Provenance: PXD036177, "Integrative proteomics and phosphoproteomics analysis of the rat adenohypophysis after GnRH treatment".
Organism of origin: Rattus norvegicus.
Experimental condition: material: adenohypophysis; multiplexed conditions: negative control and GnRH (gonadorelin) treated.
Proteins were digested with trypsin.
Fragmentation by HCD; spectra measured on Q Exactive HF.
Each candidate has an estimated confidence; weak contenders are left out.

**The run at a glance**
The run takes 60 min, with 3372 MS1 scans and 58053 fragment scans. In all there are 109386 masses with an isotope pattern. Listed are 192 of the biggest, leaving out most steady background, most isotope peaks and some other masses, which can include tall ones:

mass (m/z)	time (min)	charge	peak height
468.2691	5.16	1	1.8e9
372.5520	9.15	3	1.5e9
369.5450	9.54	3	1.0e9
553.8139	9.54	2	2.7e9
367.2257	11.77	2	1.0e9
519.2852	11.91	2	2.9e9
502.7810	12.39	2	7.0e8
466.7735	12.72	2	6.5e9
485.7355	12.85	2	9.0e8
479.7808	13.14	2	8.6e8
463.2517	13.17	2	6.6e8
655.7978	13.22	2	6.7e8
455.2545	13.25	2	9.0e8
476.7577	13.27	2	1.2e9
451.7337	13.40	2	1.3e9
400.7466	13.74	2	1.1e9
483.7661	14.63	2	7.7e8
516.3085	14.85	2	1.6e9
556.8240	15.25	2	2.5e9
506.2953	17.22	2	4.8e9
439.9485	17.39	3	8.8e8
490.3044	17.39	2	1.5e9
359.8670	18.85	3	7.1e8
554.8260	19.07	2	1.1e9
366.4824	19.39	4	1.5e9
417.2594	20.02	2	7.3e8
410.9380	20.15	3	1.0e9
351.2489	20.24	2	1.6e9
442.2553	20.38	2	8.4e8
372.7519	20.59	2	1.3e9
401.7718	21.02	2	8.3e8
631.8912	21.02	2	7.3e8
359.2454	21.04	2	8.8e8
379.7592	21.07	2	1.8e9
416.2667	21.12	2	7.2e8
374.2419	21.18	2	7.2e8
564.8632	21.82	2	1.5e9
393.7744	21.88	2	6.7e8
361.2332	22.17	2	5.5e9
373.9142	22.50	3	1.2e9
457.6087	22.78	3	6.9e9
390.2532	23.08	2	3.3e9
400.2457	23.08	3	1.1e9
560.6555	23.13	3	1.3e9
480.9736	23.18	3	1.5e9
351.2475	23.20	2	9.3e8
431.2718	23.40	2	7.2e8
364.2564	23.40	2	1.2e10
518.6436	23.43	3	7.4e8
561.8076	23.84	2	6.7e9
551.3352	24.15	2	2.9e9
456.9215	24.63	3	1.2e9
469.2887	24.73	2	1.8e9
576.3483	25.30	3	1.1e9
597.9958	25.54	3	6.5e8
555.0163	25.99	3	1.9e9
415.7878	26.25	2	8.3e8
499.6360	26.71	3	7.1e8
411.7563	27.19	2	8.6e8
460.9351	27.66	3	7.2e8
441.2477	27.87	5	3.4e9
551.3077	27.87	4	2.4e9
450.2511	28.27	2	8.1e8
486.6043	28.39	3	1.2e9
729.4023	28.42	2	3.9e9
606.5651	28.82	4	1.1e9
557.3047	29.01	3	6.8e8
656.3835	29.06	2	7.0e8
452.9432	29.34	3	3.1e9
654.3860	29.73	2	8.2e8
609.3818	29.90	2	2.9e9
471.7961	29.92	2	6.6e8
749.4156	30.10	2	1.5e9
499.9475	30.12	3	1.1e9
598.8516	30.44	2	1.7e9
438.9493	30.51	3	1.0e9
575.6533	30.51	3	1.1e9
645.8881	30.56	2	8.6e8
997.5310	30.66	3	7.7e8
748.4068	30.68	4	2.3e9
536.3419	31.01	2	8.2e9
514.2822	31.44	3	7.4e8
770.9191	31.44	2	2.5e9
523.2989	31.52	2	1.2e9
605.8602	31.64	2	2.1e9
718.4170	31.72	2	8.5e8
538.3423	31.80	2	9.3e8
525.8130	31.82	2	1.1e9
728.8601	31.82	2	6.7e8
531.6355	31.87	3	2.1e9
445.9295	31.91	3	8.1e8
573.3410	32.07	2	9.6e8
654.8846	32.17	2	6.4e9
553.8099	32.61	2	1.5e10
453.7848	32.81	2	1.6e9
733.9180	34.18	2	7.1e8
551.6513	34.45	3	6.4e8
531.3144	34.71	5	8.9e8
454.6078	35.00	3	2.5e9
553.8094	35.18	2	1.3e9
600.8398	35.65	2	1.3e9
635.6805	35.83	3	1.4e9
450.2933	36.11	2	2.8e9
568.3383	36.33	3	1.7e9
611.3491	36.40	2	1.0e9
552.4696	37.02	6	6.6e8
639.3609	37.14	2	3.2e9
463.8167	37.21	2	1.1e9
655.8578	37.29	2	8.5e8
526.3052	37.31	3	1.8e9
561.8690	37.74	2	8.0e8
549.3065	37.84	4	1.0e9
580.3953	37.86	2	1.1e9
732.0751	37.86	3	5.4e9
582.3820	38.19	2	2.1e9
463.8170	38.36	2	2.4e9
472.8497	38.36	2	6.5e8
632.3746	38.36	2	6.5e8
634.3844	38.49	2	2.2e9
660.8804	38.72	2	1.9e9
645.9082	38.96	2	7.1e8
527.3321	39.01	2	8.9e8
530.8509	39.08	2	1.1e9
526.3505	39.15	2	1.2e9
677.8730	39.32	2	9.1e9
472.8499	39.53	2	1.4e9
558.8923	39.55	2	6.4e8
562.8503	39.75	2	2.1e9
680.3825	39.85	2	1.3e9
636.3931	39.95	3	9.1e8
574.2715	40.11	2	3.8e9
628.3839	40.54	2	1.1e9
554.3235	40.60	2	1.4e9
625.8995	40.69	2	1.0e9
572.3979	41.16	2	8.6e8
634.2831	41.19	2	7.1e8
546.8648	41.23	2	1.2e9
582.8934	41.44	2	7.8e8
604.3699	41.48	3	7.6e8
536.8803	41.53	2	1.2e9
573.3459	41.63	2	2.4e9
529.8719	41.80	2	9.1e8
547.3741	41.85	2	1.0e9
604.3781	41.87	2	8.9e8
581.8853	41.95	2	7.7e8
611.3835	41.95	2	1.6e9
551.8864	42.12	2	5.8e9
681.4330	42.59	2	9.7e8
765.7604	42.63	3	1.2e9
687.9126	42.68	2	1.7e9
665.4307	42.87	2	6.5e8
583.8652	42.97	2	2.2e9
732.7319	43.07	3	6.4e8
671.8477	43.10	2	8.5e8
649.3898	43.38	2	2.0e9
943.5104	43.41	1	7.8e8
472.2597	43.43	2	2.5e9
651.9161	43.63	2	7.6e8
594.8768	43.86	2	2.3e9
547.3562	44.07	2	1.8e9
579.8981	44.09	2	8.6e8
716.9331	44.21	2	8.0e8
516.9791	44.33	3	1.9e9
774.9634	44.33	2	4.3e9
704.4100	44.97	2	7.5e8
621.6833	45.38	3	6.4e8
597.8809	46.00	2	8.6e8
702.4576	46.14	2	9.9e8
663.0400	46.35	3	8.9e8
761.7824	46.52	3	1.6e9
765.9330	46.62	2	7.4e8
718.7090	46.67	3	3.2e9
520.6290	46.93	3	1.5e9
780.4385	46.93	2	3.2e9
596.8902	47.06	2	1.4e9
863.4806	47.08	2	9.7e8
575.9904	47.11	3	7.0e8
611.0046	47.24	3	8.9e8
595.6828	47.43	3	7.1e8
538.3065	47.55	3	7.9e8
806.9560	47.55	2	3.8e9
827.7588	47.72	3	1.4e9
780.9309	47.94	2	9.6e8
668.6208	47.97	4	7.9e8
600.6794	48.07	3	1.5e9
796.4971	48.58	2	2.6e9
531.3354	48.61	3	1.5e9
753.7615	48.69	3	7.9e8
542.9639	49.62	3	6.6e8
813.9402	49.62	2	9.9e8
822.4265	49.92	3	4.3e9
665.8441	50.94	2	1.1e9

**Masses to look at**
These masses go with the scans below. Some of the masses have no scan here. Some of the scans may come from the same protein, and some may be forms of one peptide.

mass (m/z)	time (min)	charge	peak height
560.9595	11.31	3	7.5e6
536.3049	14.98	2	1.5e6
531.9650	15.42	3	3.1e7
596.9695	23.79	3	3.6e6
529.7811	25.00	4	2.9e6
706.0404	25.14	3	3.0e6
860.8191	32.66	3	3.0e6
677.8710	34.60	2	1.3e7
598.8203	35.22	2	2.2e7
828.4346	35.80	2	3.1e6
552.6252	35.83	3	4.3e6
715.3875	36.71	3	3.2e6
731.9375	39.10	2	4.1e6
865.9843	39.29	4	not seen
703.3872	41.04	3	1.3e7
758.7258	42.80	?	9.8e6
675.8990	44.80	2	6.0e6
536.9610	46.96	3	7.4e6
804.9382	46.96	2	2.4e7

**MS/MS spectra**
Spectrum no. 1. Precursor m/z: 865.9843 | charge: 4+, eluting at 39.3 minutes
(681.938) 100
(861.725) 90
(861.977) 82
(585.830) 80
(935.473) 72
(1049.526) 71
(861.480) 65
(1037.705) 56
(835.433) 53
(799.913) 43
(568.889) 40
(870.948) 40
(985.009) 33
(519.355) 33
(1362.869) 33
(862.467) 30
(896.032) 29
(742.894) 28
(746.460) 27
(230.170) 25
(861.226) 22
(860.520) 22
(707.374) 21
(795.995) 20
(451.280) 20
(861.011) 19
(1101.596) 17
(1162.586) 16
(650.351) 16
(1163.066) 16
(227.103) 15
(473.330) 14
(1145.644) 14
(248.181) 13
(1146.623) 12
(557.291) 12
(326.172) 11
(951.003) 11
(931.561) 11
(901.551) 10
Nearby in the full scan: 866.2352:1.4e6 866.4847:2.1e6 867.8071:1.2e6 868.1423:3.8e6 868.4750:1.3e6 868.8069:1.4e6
Top hit: [TMT6plex]-AENK[TMT6plex]PGDENANAAEVEPEVPLVVRPK[TMT6plex] via the M+1 peak
Estimated probability: 0.99
Alternative assignments: none in contention
Fragment matches: 473.330 [y2 +PK[TMT6plex]]; 1037.705 [y7]; 519.355 [y7 2+]; 568.889 [y8 2+ +V]; 1362.869 [y10 +PE]; 681.938 [y10 2+]; 746.460 [y11 2+ +E]; 795.995 [y12 2+ +V]; 860.520 [y13 2+ +E]; 896.032 [y14 2+ +A]; 931.561 [y15 2+ +A]; 1145.644 [y19 2+]; 901.551 [b4]; 451.280 [b4 2+]; 585.830 [b7 2+ +PGD]; 650.351 [b8 2+ +E]; 707.374 [b9 2+ +N]; 742.894 [b10 2+ +A]; 799.913 [b11 2+ +N]; 835.433 [b12 2+ +A]; 870.948 [b13 2+ +A]; 935.473 [b14 2+ +E]; 985.009 [b15 2+ +V]; 1049.526 [b16 2+ +E]; 1162.586 [b18 2+ +PE]; 861.226 [prec-H2O 4+]; 861.480 [prec-NH3 4+]; 227.103 [int(EP)]; 326.172 [int(VEP)]; 230.170 [whole tag]; 861.725 [prec-NH3 4+ isotope]; 861.977 [prec-NH3 4+ 2nd isotope]

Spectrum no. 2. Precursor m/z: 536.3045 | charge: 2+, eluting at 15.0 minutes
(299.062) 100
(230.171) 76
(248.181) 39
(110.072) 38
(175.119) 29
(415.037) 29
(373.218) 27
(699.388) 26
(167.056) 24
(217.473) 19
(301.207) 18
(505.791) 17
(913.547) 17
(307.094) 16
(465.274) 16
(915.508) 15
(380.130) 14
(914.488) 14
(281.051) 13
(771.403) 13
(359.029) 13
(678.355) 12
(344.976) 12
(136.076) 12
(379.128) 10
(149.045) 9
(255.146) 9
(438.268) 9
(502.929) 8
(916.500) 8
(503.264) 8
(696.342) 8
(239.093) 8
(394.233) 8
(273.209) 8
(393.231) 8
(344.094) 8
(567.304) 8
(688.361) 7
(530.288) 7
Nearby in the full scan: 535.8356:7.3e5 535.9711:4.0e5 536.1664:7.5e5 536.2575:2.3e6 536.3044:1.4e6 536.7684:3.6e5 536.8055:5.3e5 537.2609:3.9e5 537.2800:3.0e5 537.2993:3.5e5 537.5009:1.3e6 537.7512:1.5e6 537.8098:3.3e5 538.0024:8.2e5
Top hit: [TMT6plex]-APVSDTPR
Estimated probability: 0.90
Alternative assignments: none in contention
Fragment matches: 175.119 [y1 +R]; 373.218 [y3 +TP]; 771.403 [y7]; 301.207 [b1 +[TMT6plex]-A]; 699.388 [b5]; 255.146 [y2-NH3]; 273.209 [a1]; 230.171 [whole tag]

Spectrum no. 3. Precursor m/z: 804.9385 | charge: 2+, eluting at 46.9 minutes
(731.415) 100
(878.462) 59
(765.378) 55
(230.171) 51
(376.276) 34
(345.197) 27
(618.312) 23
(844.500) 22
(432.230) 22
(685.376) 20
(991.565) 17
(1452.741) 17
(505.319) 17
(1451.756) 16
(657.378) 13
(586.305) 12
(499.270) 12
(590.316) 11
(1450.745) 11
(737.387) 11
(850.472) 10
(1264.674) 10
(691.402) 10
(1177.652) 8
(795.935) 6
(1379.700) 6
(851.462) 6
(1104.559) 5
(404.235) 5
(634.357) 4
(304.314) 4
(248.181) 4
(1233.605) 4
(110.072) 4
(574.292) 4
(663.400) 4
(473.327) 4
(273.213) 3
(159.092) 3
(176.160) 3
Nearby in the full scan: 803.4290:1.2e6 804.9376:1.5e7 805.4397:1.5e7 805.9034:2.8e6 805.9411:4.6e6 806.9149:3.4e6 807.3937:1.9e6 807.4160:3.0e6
Top hit: [TMT6plex]-DSWFLPEEK[TMT6plex]
Estimated probability: 0.99
Alternative assignments: none in contention
Fragment matches: 376.276 [y1 +K[TMT6plex]]; 505.319 [y2 +E]; 634.357 [y3 +E]; 731.415 [y4 +P]; 844.500 [y5 +L]; 991.565 [y6 +F]; 1177.652 [y7 +W]; 1264.674 [y8 +S]; 345.197 [b1 +[TMT6plex]-D]; 432.230 [b2 +S]; 618.312 [b3 +W]; 765.378 [b4 +F]; 878.462 [b5 +L]; 1104.559 [b7 +PE]; 1233.605 [b8 +E]; 404.235 [a2]; 590.316 [a3]; 737.387 [a4]; 850.472 [a5]; 795.935 [prec-H2O 2+]; 159.092 [imm W]; 230.171 [whole tag]

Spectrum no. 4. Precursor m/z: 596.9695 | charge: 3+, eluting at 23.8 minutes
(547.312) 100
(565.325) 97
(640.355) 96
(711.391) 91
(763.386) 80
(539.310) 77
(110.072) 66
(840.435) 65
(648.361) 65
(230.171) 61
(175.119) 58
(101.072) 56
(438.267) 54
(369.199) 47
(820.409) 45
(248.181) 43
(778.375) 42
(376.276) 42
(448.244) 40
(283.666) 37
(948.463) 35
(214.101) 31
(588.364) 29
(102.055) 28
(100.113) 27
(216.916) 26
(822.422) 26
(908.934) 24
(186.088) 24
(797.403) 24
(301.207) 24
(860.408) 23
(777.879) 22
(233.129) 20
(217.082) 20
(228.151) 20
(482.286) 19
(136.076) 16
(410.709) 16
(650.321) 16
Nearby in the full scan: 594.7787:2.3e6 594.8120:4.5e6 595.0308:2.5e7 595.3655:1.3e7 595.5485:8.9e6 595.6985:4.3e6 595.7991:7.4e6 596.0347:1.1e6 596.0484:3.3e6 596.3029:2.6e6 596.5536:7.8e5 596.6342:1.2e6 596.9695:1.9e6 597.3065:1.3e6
Top hit: [TMT6plex]-MSVTDGQEATGLGHR via the M+1 peak
Estimated probability: 0.99
Alternative assignments: none in contention
Fragment matches: 175.119 [y1 +R]; 369.199 [y3 +GH]; 482.286 [y4 +L]; 539.310 [y5 +G]; 640.355 [y6 +T]; 711.391 [y7 +A]; 840.435 [y8 +E]; 448.244 [b2 +[TMT6plex]-MS]; 547.312 [b3 +V]; 648.361 [b4 +T]; 763.386 [b5 +D]; 820.409 [b6 +G]; 948.463 [b7 +Q]; 822.422 [y8-H2O]; 186.088 [int(GQ)]; 217.082 [int(TD)]; 101.072 [imm Q]; 102.055 [imm E]; 110.072 [imm H]; 230.171 [whole tag]

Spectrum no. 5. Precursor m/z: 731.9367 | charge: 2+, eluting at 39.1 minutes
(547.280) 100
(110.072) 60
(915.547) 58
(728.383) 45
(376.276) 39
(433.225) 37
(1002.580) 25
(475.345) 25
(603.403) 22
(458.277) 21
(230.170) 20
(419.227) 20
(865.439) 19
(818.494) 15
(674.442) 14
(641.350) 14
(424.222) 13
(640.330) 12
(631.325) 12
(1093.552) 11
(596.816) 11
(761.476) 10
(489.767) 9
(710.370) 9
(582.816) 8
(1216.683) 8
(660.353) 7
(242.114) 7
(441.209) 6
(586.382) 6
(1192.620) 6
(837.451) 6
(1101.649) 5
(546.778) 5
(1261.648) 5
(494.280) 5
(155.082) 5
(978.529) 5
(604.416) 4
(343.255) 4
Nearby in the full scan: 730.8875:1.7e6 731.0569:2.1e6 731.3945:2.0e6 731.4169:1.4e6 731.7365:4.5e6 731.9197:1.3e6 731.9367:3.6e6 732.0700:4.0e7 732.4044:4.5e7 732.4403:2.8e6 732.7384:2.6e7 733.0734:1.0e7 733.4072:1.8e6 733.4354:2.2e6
Top hit: [TMT6plex]-LFVSPANEK[TMT6plex]
Estimated probability: 0.90
Alternative assignments: none in contention
Fragment matches: 376.276 [y1 +K[TMT6plex]]; 343.255 [b1 +[TMT6plex]-L]; 230.170 [whole tag]
Likely also present: [TMT6plex]-TYFSHIDVSPGSAQVK[TMT6plex]/3 at m/z 732.07, with 475.345 [y2]; 494.280 [b2]; 603.403 [y3]; 641.350 [b3]; 674.442 [y4]; 728.383 [b4]; 761.476 [y5]; 818.494 [y6]; 865.439 [b5]; 915.547 [y7]; 978.529 [b6]; 1002.580 [y8]; 1093.552 [b7]; 1101.649 [y9]; 1192.620 [b8]

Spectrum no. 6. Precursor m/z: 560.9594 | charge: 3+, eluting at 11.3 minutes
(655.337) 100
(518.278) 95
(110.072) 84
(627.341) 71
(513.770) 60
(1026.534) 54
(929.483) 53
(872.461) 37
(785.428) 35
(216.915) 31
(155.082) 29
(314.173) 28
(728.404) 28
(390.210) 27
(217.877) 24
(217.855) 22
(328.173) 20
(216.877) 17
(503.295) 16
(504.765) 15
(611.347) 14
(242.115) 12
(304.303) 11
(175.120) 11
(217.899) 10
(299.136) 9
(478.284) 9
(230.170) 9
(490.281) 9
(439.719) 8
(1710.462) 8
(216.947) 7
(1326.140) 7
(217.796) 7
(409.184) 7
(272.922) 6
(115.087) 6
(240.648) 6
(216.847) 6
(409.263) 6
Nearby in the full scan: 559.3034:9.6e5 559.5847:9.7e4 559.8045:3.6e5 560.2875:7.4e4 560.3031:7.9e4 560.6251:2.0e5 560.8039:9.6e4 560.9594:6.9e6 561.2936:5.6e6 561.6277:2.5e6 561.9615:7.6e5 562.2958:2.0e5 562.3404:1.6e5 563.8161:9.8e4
Top hit: [TMT6plex]-SSGGHPGSGPQLGTGR
Estimated probability: 0.99
Alternative assignments: none in contention
Fragment matches: 175.120 [y1 +R]; 390.210 [y4 +GTG]; 503.295 [y5 +L]; 728.404 [y7 +PQ]; 785.428 [y8 +G]; 872.461 [y9 +S]; 929.483 [y10 +G]; 1026.534 [y11 +P]; 513.770 [y11 2+]; 518.278 [b4]; 655.337 [b5 +H]; 328.173 [b5 2+]; 504.765 [y11-H2O 2+]; 439.719 [b8-H2O 2+]; 490.281 [a4]; 627.341 [a5]; 155.082 [int(PG)]; 242.115 [int(PGS)]; 299.136 [int(PGSG)]; 110.072 [imm H]; 230.170 [whole tag]

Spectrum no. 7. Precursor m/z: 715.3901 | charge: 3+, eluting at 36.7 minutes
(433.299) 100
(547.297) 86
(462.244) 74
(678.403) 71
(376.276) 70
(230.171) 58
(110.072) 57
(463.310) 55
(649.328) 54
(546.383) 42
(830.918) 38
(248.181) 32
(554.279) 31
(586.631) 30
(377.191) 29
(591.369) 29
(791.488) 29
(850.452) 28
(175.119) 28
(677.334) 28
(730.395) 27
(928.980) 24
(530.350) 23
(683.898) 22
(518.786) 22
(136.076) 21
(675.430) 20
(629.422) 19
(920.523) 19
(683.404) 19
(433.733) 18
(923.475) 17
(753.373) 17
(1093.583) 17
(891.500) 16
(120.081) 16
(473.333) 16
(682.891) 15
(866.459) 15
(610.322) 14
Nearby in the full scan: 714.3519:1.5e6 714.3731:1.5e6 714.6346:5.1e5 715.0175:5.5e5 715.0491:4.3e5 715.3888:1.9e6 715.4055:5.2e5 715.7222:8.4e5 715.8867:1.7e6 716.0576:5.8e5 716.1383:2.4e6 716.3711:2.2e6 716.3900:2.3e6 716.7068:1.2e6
Top hit: [TMT6plex]-EHQELGLGMELSQSK[TMT6plex]
Estimated probability: 0.99
Alternative assignments: none in contention
Fragment matches: 376.276 [y1 +K[TMT6plex]]; 463.310 [y2 +S]; 591.369 [y3 +Q]; 678.403 [y4 +S]; 791.488 [y5 +L]; 920.523 [y6 +E]; 753.373 [b4]; 377.191 [b4 2+]; 866.459 [b5 +L]; 433.733 [b5 2+]; 923.475 [b6 +G]; 462.244 [b6 2+]; 518.786 [b7 2+ +L]; 1093.583 [b8 +G]; 547.297 [b8 2+]; 677.334 [b10 2+ +ME]; 110.072 [imm H]; 230.171 [whole tag]
Likely also present: [TMT6plex]-LSNADIHGVHSENGPVLSEELGK[TMT6plex]/4 at m/z 715.89, with 433.299 [y2]; 546.383 [y3]; 675.430 [y4]; 730.395 [b5]; 891.500 [y6]

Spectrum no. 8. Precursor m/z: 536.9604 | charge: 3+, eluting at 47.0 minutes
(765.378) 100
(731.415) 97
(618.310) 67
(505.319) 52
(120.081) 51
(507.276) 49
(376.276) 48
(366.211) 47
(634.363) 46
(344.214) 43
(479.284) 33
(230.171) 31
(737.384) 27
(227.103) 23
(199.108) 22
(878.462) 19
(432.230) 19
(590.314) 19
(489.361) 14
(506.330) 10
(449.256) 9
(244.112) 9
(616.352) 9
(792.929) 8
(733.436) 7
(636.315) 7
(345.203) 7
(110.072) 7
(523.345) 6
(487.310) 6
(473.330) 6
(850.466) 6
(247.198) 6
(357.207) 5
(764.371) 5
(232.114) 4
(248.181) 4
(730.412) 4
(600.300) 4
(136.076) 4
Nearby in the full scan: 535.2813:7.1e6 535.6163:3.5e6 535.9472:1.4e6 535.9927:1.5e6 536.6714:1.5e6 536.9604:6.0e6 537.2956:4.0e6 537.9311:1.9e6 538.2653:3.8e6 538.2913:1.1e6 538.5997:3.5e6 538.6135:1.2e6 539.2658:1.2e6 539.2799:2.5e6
The same neutral mass as scan 3, in a different charge state and at about the same time. The peaks in common include scan 3's b2, b3, b4, b5, y1, y2, y3 and y4.
Top hit: [TMT6plex]-DSWFLPEEK[TMT6plex]
Estimated probability: 0.99
Alternative assignments: none in contention
Fragment matches: 376.276 [y1 +K[TMT6plex]]; 505.319 [y2 +E]; 634.363 [y3 +E]; 731.415 [y4 +P]; 366.211 [y4 2+]; 432.230 [b2 +[TMT6plex]-DS]; 618.310 [b3 +W]; 765.378 [b4 +F]; 878.462 [b5 +L]; 487.310 [y2-H2O]; 616.352 [y3-H2O]; 357.207 [y4-H2O 2+]; 600.300 [b3-H2O]; 590.314 [a3]; 737.384 [a4]; 850.466 [a5]; 199.108 [int(PE-CO)]; 227.103 [int(PE)]; 120.081 [imm F]; 230.171 [whole tag]

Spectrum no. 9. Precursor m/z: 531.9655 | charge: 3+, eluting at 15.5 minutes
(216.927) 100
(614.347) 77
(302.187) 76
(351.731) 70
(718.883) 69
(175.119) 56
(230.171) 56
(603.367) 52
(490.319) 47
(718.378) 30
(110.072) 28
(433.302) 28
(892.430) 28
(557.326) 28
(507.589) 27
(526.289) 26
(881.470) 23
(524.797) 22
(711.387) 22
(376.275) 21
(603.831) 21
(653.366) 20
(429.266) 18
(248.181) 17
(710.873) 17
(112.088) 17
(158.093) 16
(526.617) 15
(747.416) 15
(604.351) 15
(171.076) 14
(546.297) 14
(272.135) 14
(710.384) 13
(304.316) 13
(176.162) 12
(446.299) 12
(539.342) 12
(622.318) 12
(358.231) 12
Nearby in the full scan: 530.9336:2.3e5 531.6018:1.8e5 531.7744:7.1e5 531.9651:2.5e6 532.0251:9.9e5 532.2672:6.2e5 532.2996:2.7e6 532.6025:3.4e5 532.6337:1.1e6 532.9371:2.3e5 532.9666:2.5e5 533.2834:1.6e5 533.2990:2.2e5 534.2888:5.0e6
Top hit: [TMT6plex]-K[TMT6plex]DSMQTGVNR
Estimated probability: 0.98
Alternative assignments: none in contention
Fragment matches: 175.119 [y1 +R]; 546.297 [y5]; 892.430 [y8 +SMQ]; 351.731 [b2 2+ +[TMT6plex]-K[TMT6plex]D]; 524.797 [b5 2+ +SMQ]; 603.831 [b7 2+ +TG]; 653.366 [b8 2+ +V]; 710.384 [b9 2+ +N]; 158.093 [y1-NH3]; 272.135 [y2-NH3]; 526.289 [prec-NH3 3+]; 112.088 [imm R-NH3]; 230.171 [whole tag]

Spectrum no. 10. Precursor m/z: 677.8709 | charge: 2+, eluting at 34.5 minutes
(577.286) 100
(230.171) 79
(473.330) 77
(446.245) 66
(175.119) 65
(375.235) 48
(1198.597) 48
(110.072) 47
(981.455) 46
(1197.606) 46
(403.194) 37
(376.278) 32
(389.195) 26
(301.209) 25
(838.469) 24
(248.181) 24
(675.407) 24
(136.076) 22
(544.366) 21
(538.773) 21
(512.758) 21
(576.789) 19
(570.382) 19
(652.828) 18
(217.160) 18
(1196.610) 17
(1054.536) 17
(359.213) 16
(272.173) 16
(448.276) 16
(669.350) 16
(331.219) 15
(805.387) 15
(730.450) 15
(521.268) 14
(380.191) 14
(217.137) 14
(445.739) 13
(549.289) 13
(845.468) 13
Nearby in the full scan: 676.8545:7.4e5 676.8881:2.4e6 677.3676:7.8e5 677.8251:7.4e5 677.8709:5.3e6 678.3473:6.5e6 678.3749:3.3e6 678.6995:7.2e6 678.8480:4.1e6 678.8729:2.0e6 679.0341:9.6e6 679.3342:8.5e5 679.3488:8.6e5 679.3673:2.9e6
Top hit: [TMT6plex]-AFVQYVNER
Estimated probability: 0.98
Alternative assignments: none in contention
Fragment matches: 175.119 [y1 +R]; 1054.536 [y8]; 301.209 [b1 +[TMT6plex]-A]; 448.276 [b2 +F]; 675.407 [b4 +VQ]; 838.469 [b5 +Y]; 669.350 [prec-NH3 2+]; 136.076 [imm Y]; 230.171 [whole tag]

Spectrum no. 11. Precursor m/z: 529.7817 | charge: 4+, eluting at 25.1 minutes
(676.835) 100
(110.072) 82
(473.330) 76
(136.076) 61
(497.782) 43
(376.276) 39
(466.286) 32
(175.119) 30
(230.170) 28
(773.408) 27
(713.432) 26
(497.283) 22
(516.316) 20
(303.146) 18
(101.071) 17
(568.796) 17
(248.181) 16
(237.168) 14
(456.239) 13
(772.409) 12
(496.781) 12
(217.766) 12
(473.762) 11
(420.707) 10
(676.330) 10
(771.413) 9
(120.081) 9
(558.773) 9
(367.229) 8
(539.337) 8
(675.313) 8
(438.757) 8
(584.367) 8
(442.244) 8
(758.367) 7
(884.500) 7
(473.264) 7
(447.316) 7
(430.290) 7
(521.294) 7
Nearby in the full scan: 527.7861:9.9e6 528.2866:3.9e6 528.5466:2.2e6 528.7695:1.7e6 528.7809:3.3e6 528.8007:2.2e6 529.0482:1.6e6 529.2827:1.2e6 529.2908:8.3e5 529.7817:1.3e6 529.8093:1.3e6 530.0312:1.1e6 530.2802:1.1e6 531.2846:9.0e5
Top hit: [TMT6plex]-K[TMT6plex]C[Carbamidomethyl]EMETDYQPK[TMT6plex]
Estimated probability: 0.99
Alternative assignments: none in contention
Fragment matches: 376.276 [y1 +K[TMT6plex]]; 473.330 [y2 +P]; 237.168 [y2 2+]; 438.757 [b3 2+ +[TMT6plex]-K[TMT6plex]C[Carbamidomethyl]E]; 568.796 [b5 2+ +ME]; 676.835 [b7 2+ +TD]; 758.367 [b8 2+ +Y]; 584.367 [y3-NH3]; 676.330 [y9-H2O 2+]; 101.071 [imm Q]; 136.076 [imm Y]; 230.170 [whole tag]

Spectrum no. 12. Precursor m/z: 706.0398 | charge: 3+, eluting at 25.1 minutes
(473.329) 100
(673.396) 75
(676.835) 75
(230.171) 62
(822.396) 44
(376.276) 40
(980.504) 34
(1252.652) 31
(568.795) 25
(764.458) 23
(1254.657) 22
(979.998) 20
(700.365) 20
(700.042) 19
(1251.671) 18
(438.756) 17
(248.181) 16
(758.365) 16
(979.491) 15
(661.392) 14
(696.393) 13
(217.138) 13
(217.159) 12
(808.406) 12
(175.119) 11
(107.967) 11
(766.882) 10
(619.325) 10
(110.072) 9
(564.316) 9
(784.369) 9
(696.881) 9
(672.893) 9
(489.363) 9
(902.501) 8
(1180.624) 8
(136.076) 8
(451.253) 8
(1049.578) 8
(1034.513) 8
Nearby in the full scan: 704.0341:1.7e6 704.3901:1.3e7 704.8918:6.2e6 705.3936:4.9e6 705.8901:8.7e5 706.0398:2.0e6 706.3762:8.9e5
The same neutral mass as scan 11, in a different charge state and at about the same time. Shared peaks include that scan's b3 2+, b5 2+, b7 2+, b8 2+, y1 and y2.
Top hit: [TMT6plex]-K[TMT6plex]C[Carbamidomethyl]EMETDYQPK[TMT6plex]
Estimated probability: 0.99
Alternative assignments: none in contention
Fragment matches: 376.276 [y1 +K[TMT6plex]]; 473.329 [y2 +P]; 764.458 [y4 +YQ]; 438.756 [b3 2+ +[TMT6plex]-K[TMT6plex]C[Carbamidomethyl]E]; 568.795 [b5 2+ +ME]; 619.325 [b6 2+ +T]; 676.835 [b7 2+ +D]; 758.365 [b8 2+ +Y]; 822.396 [b9 2+ +Q]; 700.042 [prec-H2O 3+]; 700.365 [prec-NH3 3+]; 136.076 [imm Y]; 230.171 [whole tag]

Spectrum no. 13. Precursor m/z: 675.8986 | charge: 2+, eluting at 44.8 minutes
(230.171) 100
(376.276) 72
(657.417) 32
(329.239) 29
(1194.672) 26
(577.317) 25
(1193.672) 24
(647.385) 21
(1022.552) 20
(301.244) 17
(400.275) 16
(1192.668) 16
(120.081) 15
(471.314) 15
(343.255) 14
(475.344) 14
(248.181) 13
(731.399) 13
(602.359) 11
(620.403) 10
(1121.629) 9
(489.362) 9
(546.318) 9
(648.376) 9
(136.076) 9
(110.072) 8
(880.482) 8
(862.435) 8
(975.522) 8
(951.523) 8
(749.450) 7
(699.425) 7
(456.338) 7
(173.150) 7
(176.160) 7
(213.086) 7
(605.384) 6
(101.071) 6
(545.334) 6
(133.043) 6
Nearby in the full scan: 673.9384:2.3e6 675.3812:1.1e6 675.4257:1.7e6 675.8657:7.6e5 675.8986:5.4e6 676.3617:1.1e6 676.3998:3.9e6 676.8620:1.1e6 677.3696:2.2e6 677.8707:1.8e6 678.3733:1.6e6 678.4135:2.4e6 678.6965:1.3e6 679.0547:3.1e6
Top hit: [TMT6plex]-VAAMEMLK[TMT6plex]
Estimated probability: 0.99
Alternative assignments: none in contention
Fragment matches: 376.276 [y1 +K[TMT6plex]]; 489.362 [y2 +L]; 620.403 [y3 +M]; 749.450 [y4 +E]; 880.482 [y5 +M]; 951.523 [y6 +A]; 1022.552 [y7 +A]; 329.239 [b1 +[TMT6plex]-V]; 400.275 [b2 +A]; 471.314 [b3 +A]; 602.359 [b4 +M]; 731.399 [b5 +E]; 862.435 [b6 +M]; 975.522 [b7 +L]; 301.244 [a1]; 230.171 [whole tag]

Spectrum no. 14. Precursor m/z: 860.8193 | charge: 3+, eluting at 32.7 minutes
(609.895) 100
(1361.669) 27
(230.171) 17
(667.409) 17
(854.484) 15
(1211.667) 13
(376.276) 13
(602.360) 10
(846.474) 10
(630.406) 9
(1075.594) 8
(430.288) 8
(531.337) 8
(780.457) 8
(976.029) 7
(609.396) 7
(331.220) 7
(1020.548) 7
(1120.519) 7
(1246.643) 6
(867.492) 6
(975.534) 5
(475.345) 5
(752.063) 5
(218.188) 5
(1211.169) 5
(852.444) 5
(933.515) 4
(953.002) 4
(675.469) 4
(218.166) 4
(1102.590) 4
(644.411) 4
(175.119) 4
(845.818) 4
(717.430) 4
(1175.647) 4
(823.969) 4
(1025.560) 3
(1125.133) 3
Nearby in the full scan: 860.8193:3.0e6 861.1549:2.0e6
Top hit: [TMT6plex]-TVTVSESSPEN[Deamidated]GK[TMT6plex]ESIVK[TMT6plex] via the M+1 peak
Estimated probability: 0.90
Alternative assignments: none in contention
Fragment matches: 376.276 [y1 +K[TMT6plex]]; 475.345 [y2 +V]; 675.469 [y4 +SI]; 609.895 [y7 2+ +GK[TMT6plex]E]; 667.409 [y8 2+ +N[Deamidated]]; 780.457 [y10 2+ +PE]; 823.969 [y11 2+ +S]; 867.492 [y12 2+ +S]; 975.534 [y14 2+ +SE]; 1075.594 [y16 2+ +TV]; 1125.133 [y17 2+ +V]; 331.220 [b1 +[TMT6plex]-T]; 430.288 [b2 +V]; 531.337 [b3 +T]; 630.406 [b4 +V]; 717.430 [b5 +S]; 846.474 [b6 +E]; 933.515 [b7 +S]; 1020.548 [b8 +S]; 1246.643 [b10 +PE]; 1361.669 [b11 +N[Deamidated]]; 953.002 [b14 2+ +GK[TMT6plex]E]; 1102.590 [b17 2+ +SIV]; 854.484 [prec-H2O 3+]; 230.171 [whole tag]; 976.029 [y14 2+ isotope]

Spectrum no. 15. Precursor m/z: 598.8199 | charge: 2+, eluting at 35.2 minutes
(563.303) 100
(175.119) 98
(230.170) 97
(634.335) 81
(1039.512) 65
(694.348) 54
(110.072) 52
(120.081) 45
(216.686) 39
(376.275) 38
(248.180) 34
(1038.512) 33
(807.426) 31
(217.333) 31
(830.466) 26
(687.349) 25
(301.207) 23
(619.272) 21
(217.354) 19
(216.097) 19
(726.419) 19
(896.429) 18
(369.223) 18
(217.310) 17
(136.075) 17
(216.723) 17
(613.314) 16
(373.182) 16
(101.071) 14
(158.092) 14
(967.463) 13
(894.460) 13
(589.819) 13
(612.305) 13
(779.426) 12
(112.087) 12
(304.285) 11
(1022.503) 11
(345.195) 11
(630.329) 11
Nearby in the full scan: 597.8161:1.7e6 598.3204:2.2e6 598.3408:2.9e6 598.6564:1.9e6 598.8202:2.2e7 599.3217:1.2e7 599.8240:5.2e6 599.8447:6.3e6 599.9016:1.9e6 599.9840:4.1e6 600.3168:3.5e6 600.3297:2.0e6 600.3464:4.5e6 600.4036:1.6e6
Top hit: [TMT6plex]-AFDMISQR
Estimated probability: 0.99
Alternative assignments: none in contention
Fragment matches: 175.119 [y1 +R]; 634.335 [y5]; 896.429 [y7 +FD]; 301.207 [b1 +[TMT6plex]-A]; 563.303 [b3 +FD]; 694.348 [b4 +M]; 807.426 [b5 +I]; 894.460 [b6 +S]; 158.092 [y1-NH3]; 373.182 [y3-NH3]; 589.819 [prec-H2O 2+]; 216.097 [int(SQ)]; 101.071 [imm Q]; 112.087 [imm R-NH3]; 120.081 [imm F]; 230.170 [whole tag]

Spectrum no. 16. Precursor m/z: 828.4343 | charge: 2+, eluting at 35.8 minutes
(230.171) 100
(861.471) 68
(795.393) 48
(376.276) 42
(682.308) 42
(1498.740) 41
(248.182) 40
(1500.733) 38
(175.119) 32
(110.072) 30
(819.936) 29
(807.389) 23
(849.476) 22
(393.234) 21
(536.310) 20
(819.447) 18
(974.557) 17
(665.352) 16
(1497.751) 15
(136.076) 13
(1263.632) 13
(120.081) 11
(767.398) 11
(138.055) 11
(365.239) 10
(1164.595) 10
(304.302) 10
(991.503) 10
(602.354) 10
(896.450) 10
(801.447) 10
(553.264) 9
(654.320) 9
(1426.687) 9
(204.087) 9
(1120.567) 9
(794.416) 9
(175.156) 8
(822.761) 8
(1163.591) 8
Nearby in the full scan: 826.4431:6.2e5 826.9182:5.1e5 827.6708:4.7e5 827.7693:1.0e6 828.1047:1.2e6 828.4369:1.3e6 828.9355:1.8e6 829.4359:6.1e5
Top hit: [TMT6plex]-YC[Carbamidomethyl]ELPVEC[Carbamidomethyl]K[TMT6plex]
Estimated probability: 0.99
Alternative assignments: none in contention
Fragment matches: 376.276 [y1 +K[TMT6plex]]; 536.310 [y2 +C[Carbamidomethyl]]; 665.352 [y3 +E]; 861.471 [y5 +PV]; 974.557 [y6 +L]; 1263.632 [y8 +C[Carbamidomethyl]E]; 393.234 [b1 +[TMT6plex]-Y]; 553.264 [b2 +C[Carbamidomethyl]]; 682.308 [b3 +E]; 795.393 [b4 +L]; 991.503 [b6 +PV]; 1120.567 [b7 +E]; 365.239 [a1]; 654.320 [a3]; 767.398 [a4]; 136.076 [imm Y]; 230.171 [whole tag]

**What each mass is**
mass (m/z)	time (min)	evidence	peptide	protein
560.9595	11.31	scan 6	[TMT6plex]-SSGGHPGSGPQLGTGR	Gipc1
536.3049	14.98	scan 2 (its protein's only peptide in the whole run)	[TMT6plex]-APVSDTPR	Ino80d (rests on one peptide)
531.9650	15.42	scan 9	[TMT6plex]-K[TMT6plex]DSMQTGVNR	Gprasp1
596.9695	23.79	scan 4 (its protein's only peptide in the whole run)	[TMT6plex]-MSVTDGQEATGLGHR via the M+1 peak	Mtnap1 (rests on one peptide)
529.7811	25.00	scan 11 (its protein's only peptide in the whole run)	[TMT6plex]-K[TMT6plex]C[Carbamidomethyl]EMETDYQPK[TMT6plex]	Pabir1 (rests on one peptide)
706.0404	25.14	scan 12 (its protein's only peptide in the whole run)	[TMT6plex]-K[TMT6plex]C[Carbamidomethyl]EMETDYQPK[TMT6plex]	Pabir1 (rests on one peptide)
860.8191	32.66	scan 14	[TMT6plex]-TVTVSESSPEN[Deamidated]GK[TMT6plex]ESIVK[TMT6plex] via the M+1 peak	Gprasp1
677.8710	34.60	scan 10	[TMT6plex]-AFVQYVNER	Hnrnpc
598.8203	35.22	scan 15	[TMT6plex]-AFDMISQR	Gipc1
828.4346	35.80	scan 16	[TMT6plex]-YC[Carbamidomethyl]ELPVEC[Carbamidomethyl]K[TMT6plex]	Gtf2h2
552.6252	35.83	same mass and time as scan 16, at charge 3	[TMT6plex]-YC[Carbamidomethyl]ELPVEC[Carbamidomethyl]K[TMT6plex]	Gtf2h2
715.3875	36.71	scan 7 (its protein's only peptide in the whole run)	[TMT6plex]-EHQELGLGMELSQSK[TMT6plex]	Mtnap1 (rests on one peptide)
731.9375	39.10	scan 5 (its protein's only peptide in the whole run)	[TMT6plex]-LFVSPANEK[TMT6plex]	Ccdc174 (rests on one peptide)
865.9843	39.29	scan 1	[TMT6plex]-AENK[TMT6plex]PGDENANAAEVEPEVPLVVRPK[TMT6plex] via the M+1 peak	Gprasp1
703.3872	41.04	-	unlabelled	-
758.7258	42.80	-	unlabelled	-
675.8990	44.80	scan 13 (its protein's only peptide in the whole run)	[TMT6plex]-VAAMEMLK[TMT6plex]	Myo1d (rests on one peptide)
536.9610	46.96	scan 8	[TMT6plex]-DSWFLPEEK[TMT6plex]	Gprasp1
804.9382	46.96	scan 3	[TMT6plex]-DSWFLPEEK[TMT6plex]	Gprasp1

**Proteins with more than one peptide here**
- Scans 1, 3, 8, 9 and 14: 4 peptides of G-protein coupled receptor-associated sorting protein 1 (Gprasp1, Q920R4). These scans cover residues 14-39, 352-360, 879-888 and 915-932 of its 1346 residues.
- Scans 4 and 7: 2 peptides of Mitochondrial nucleoid associated protein 1 (Mtnap1, A0A8I6ADE6). These scans cover residues 276-290 and 297-311 of its 545 residues.
- Scans 6 and 15: 2 peptides of PDZ domain-containing protein GIPC1 (Gipc1, Q9Z254). These scans cover residues 217-240 of its 333 residues.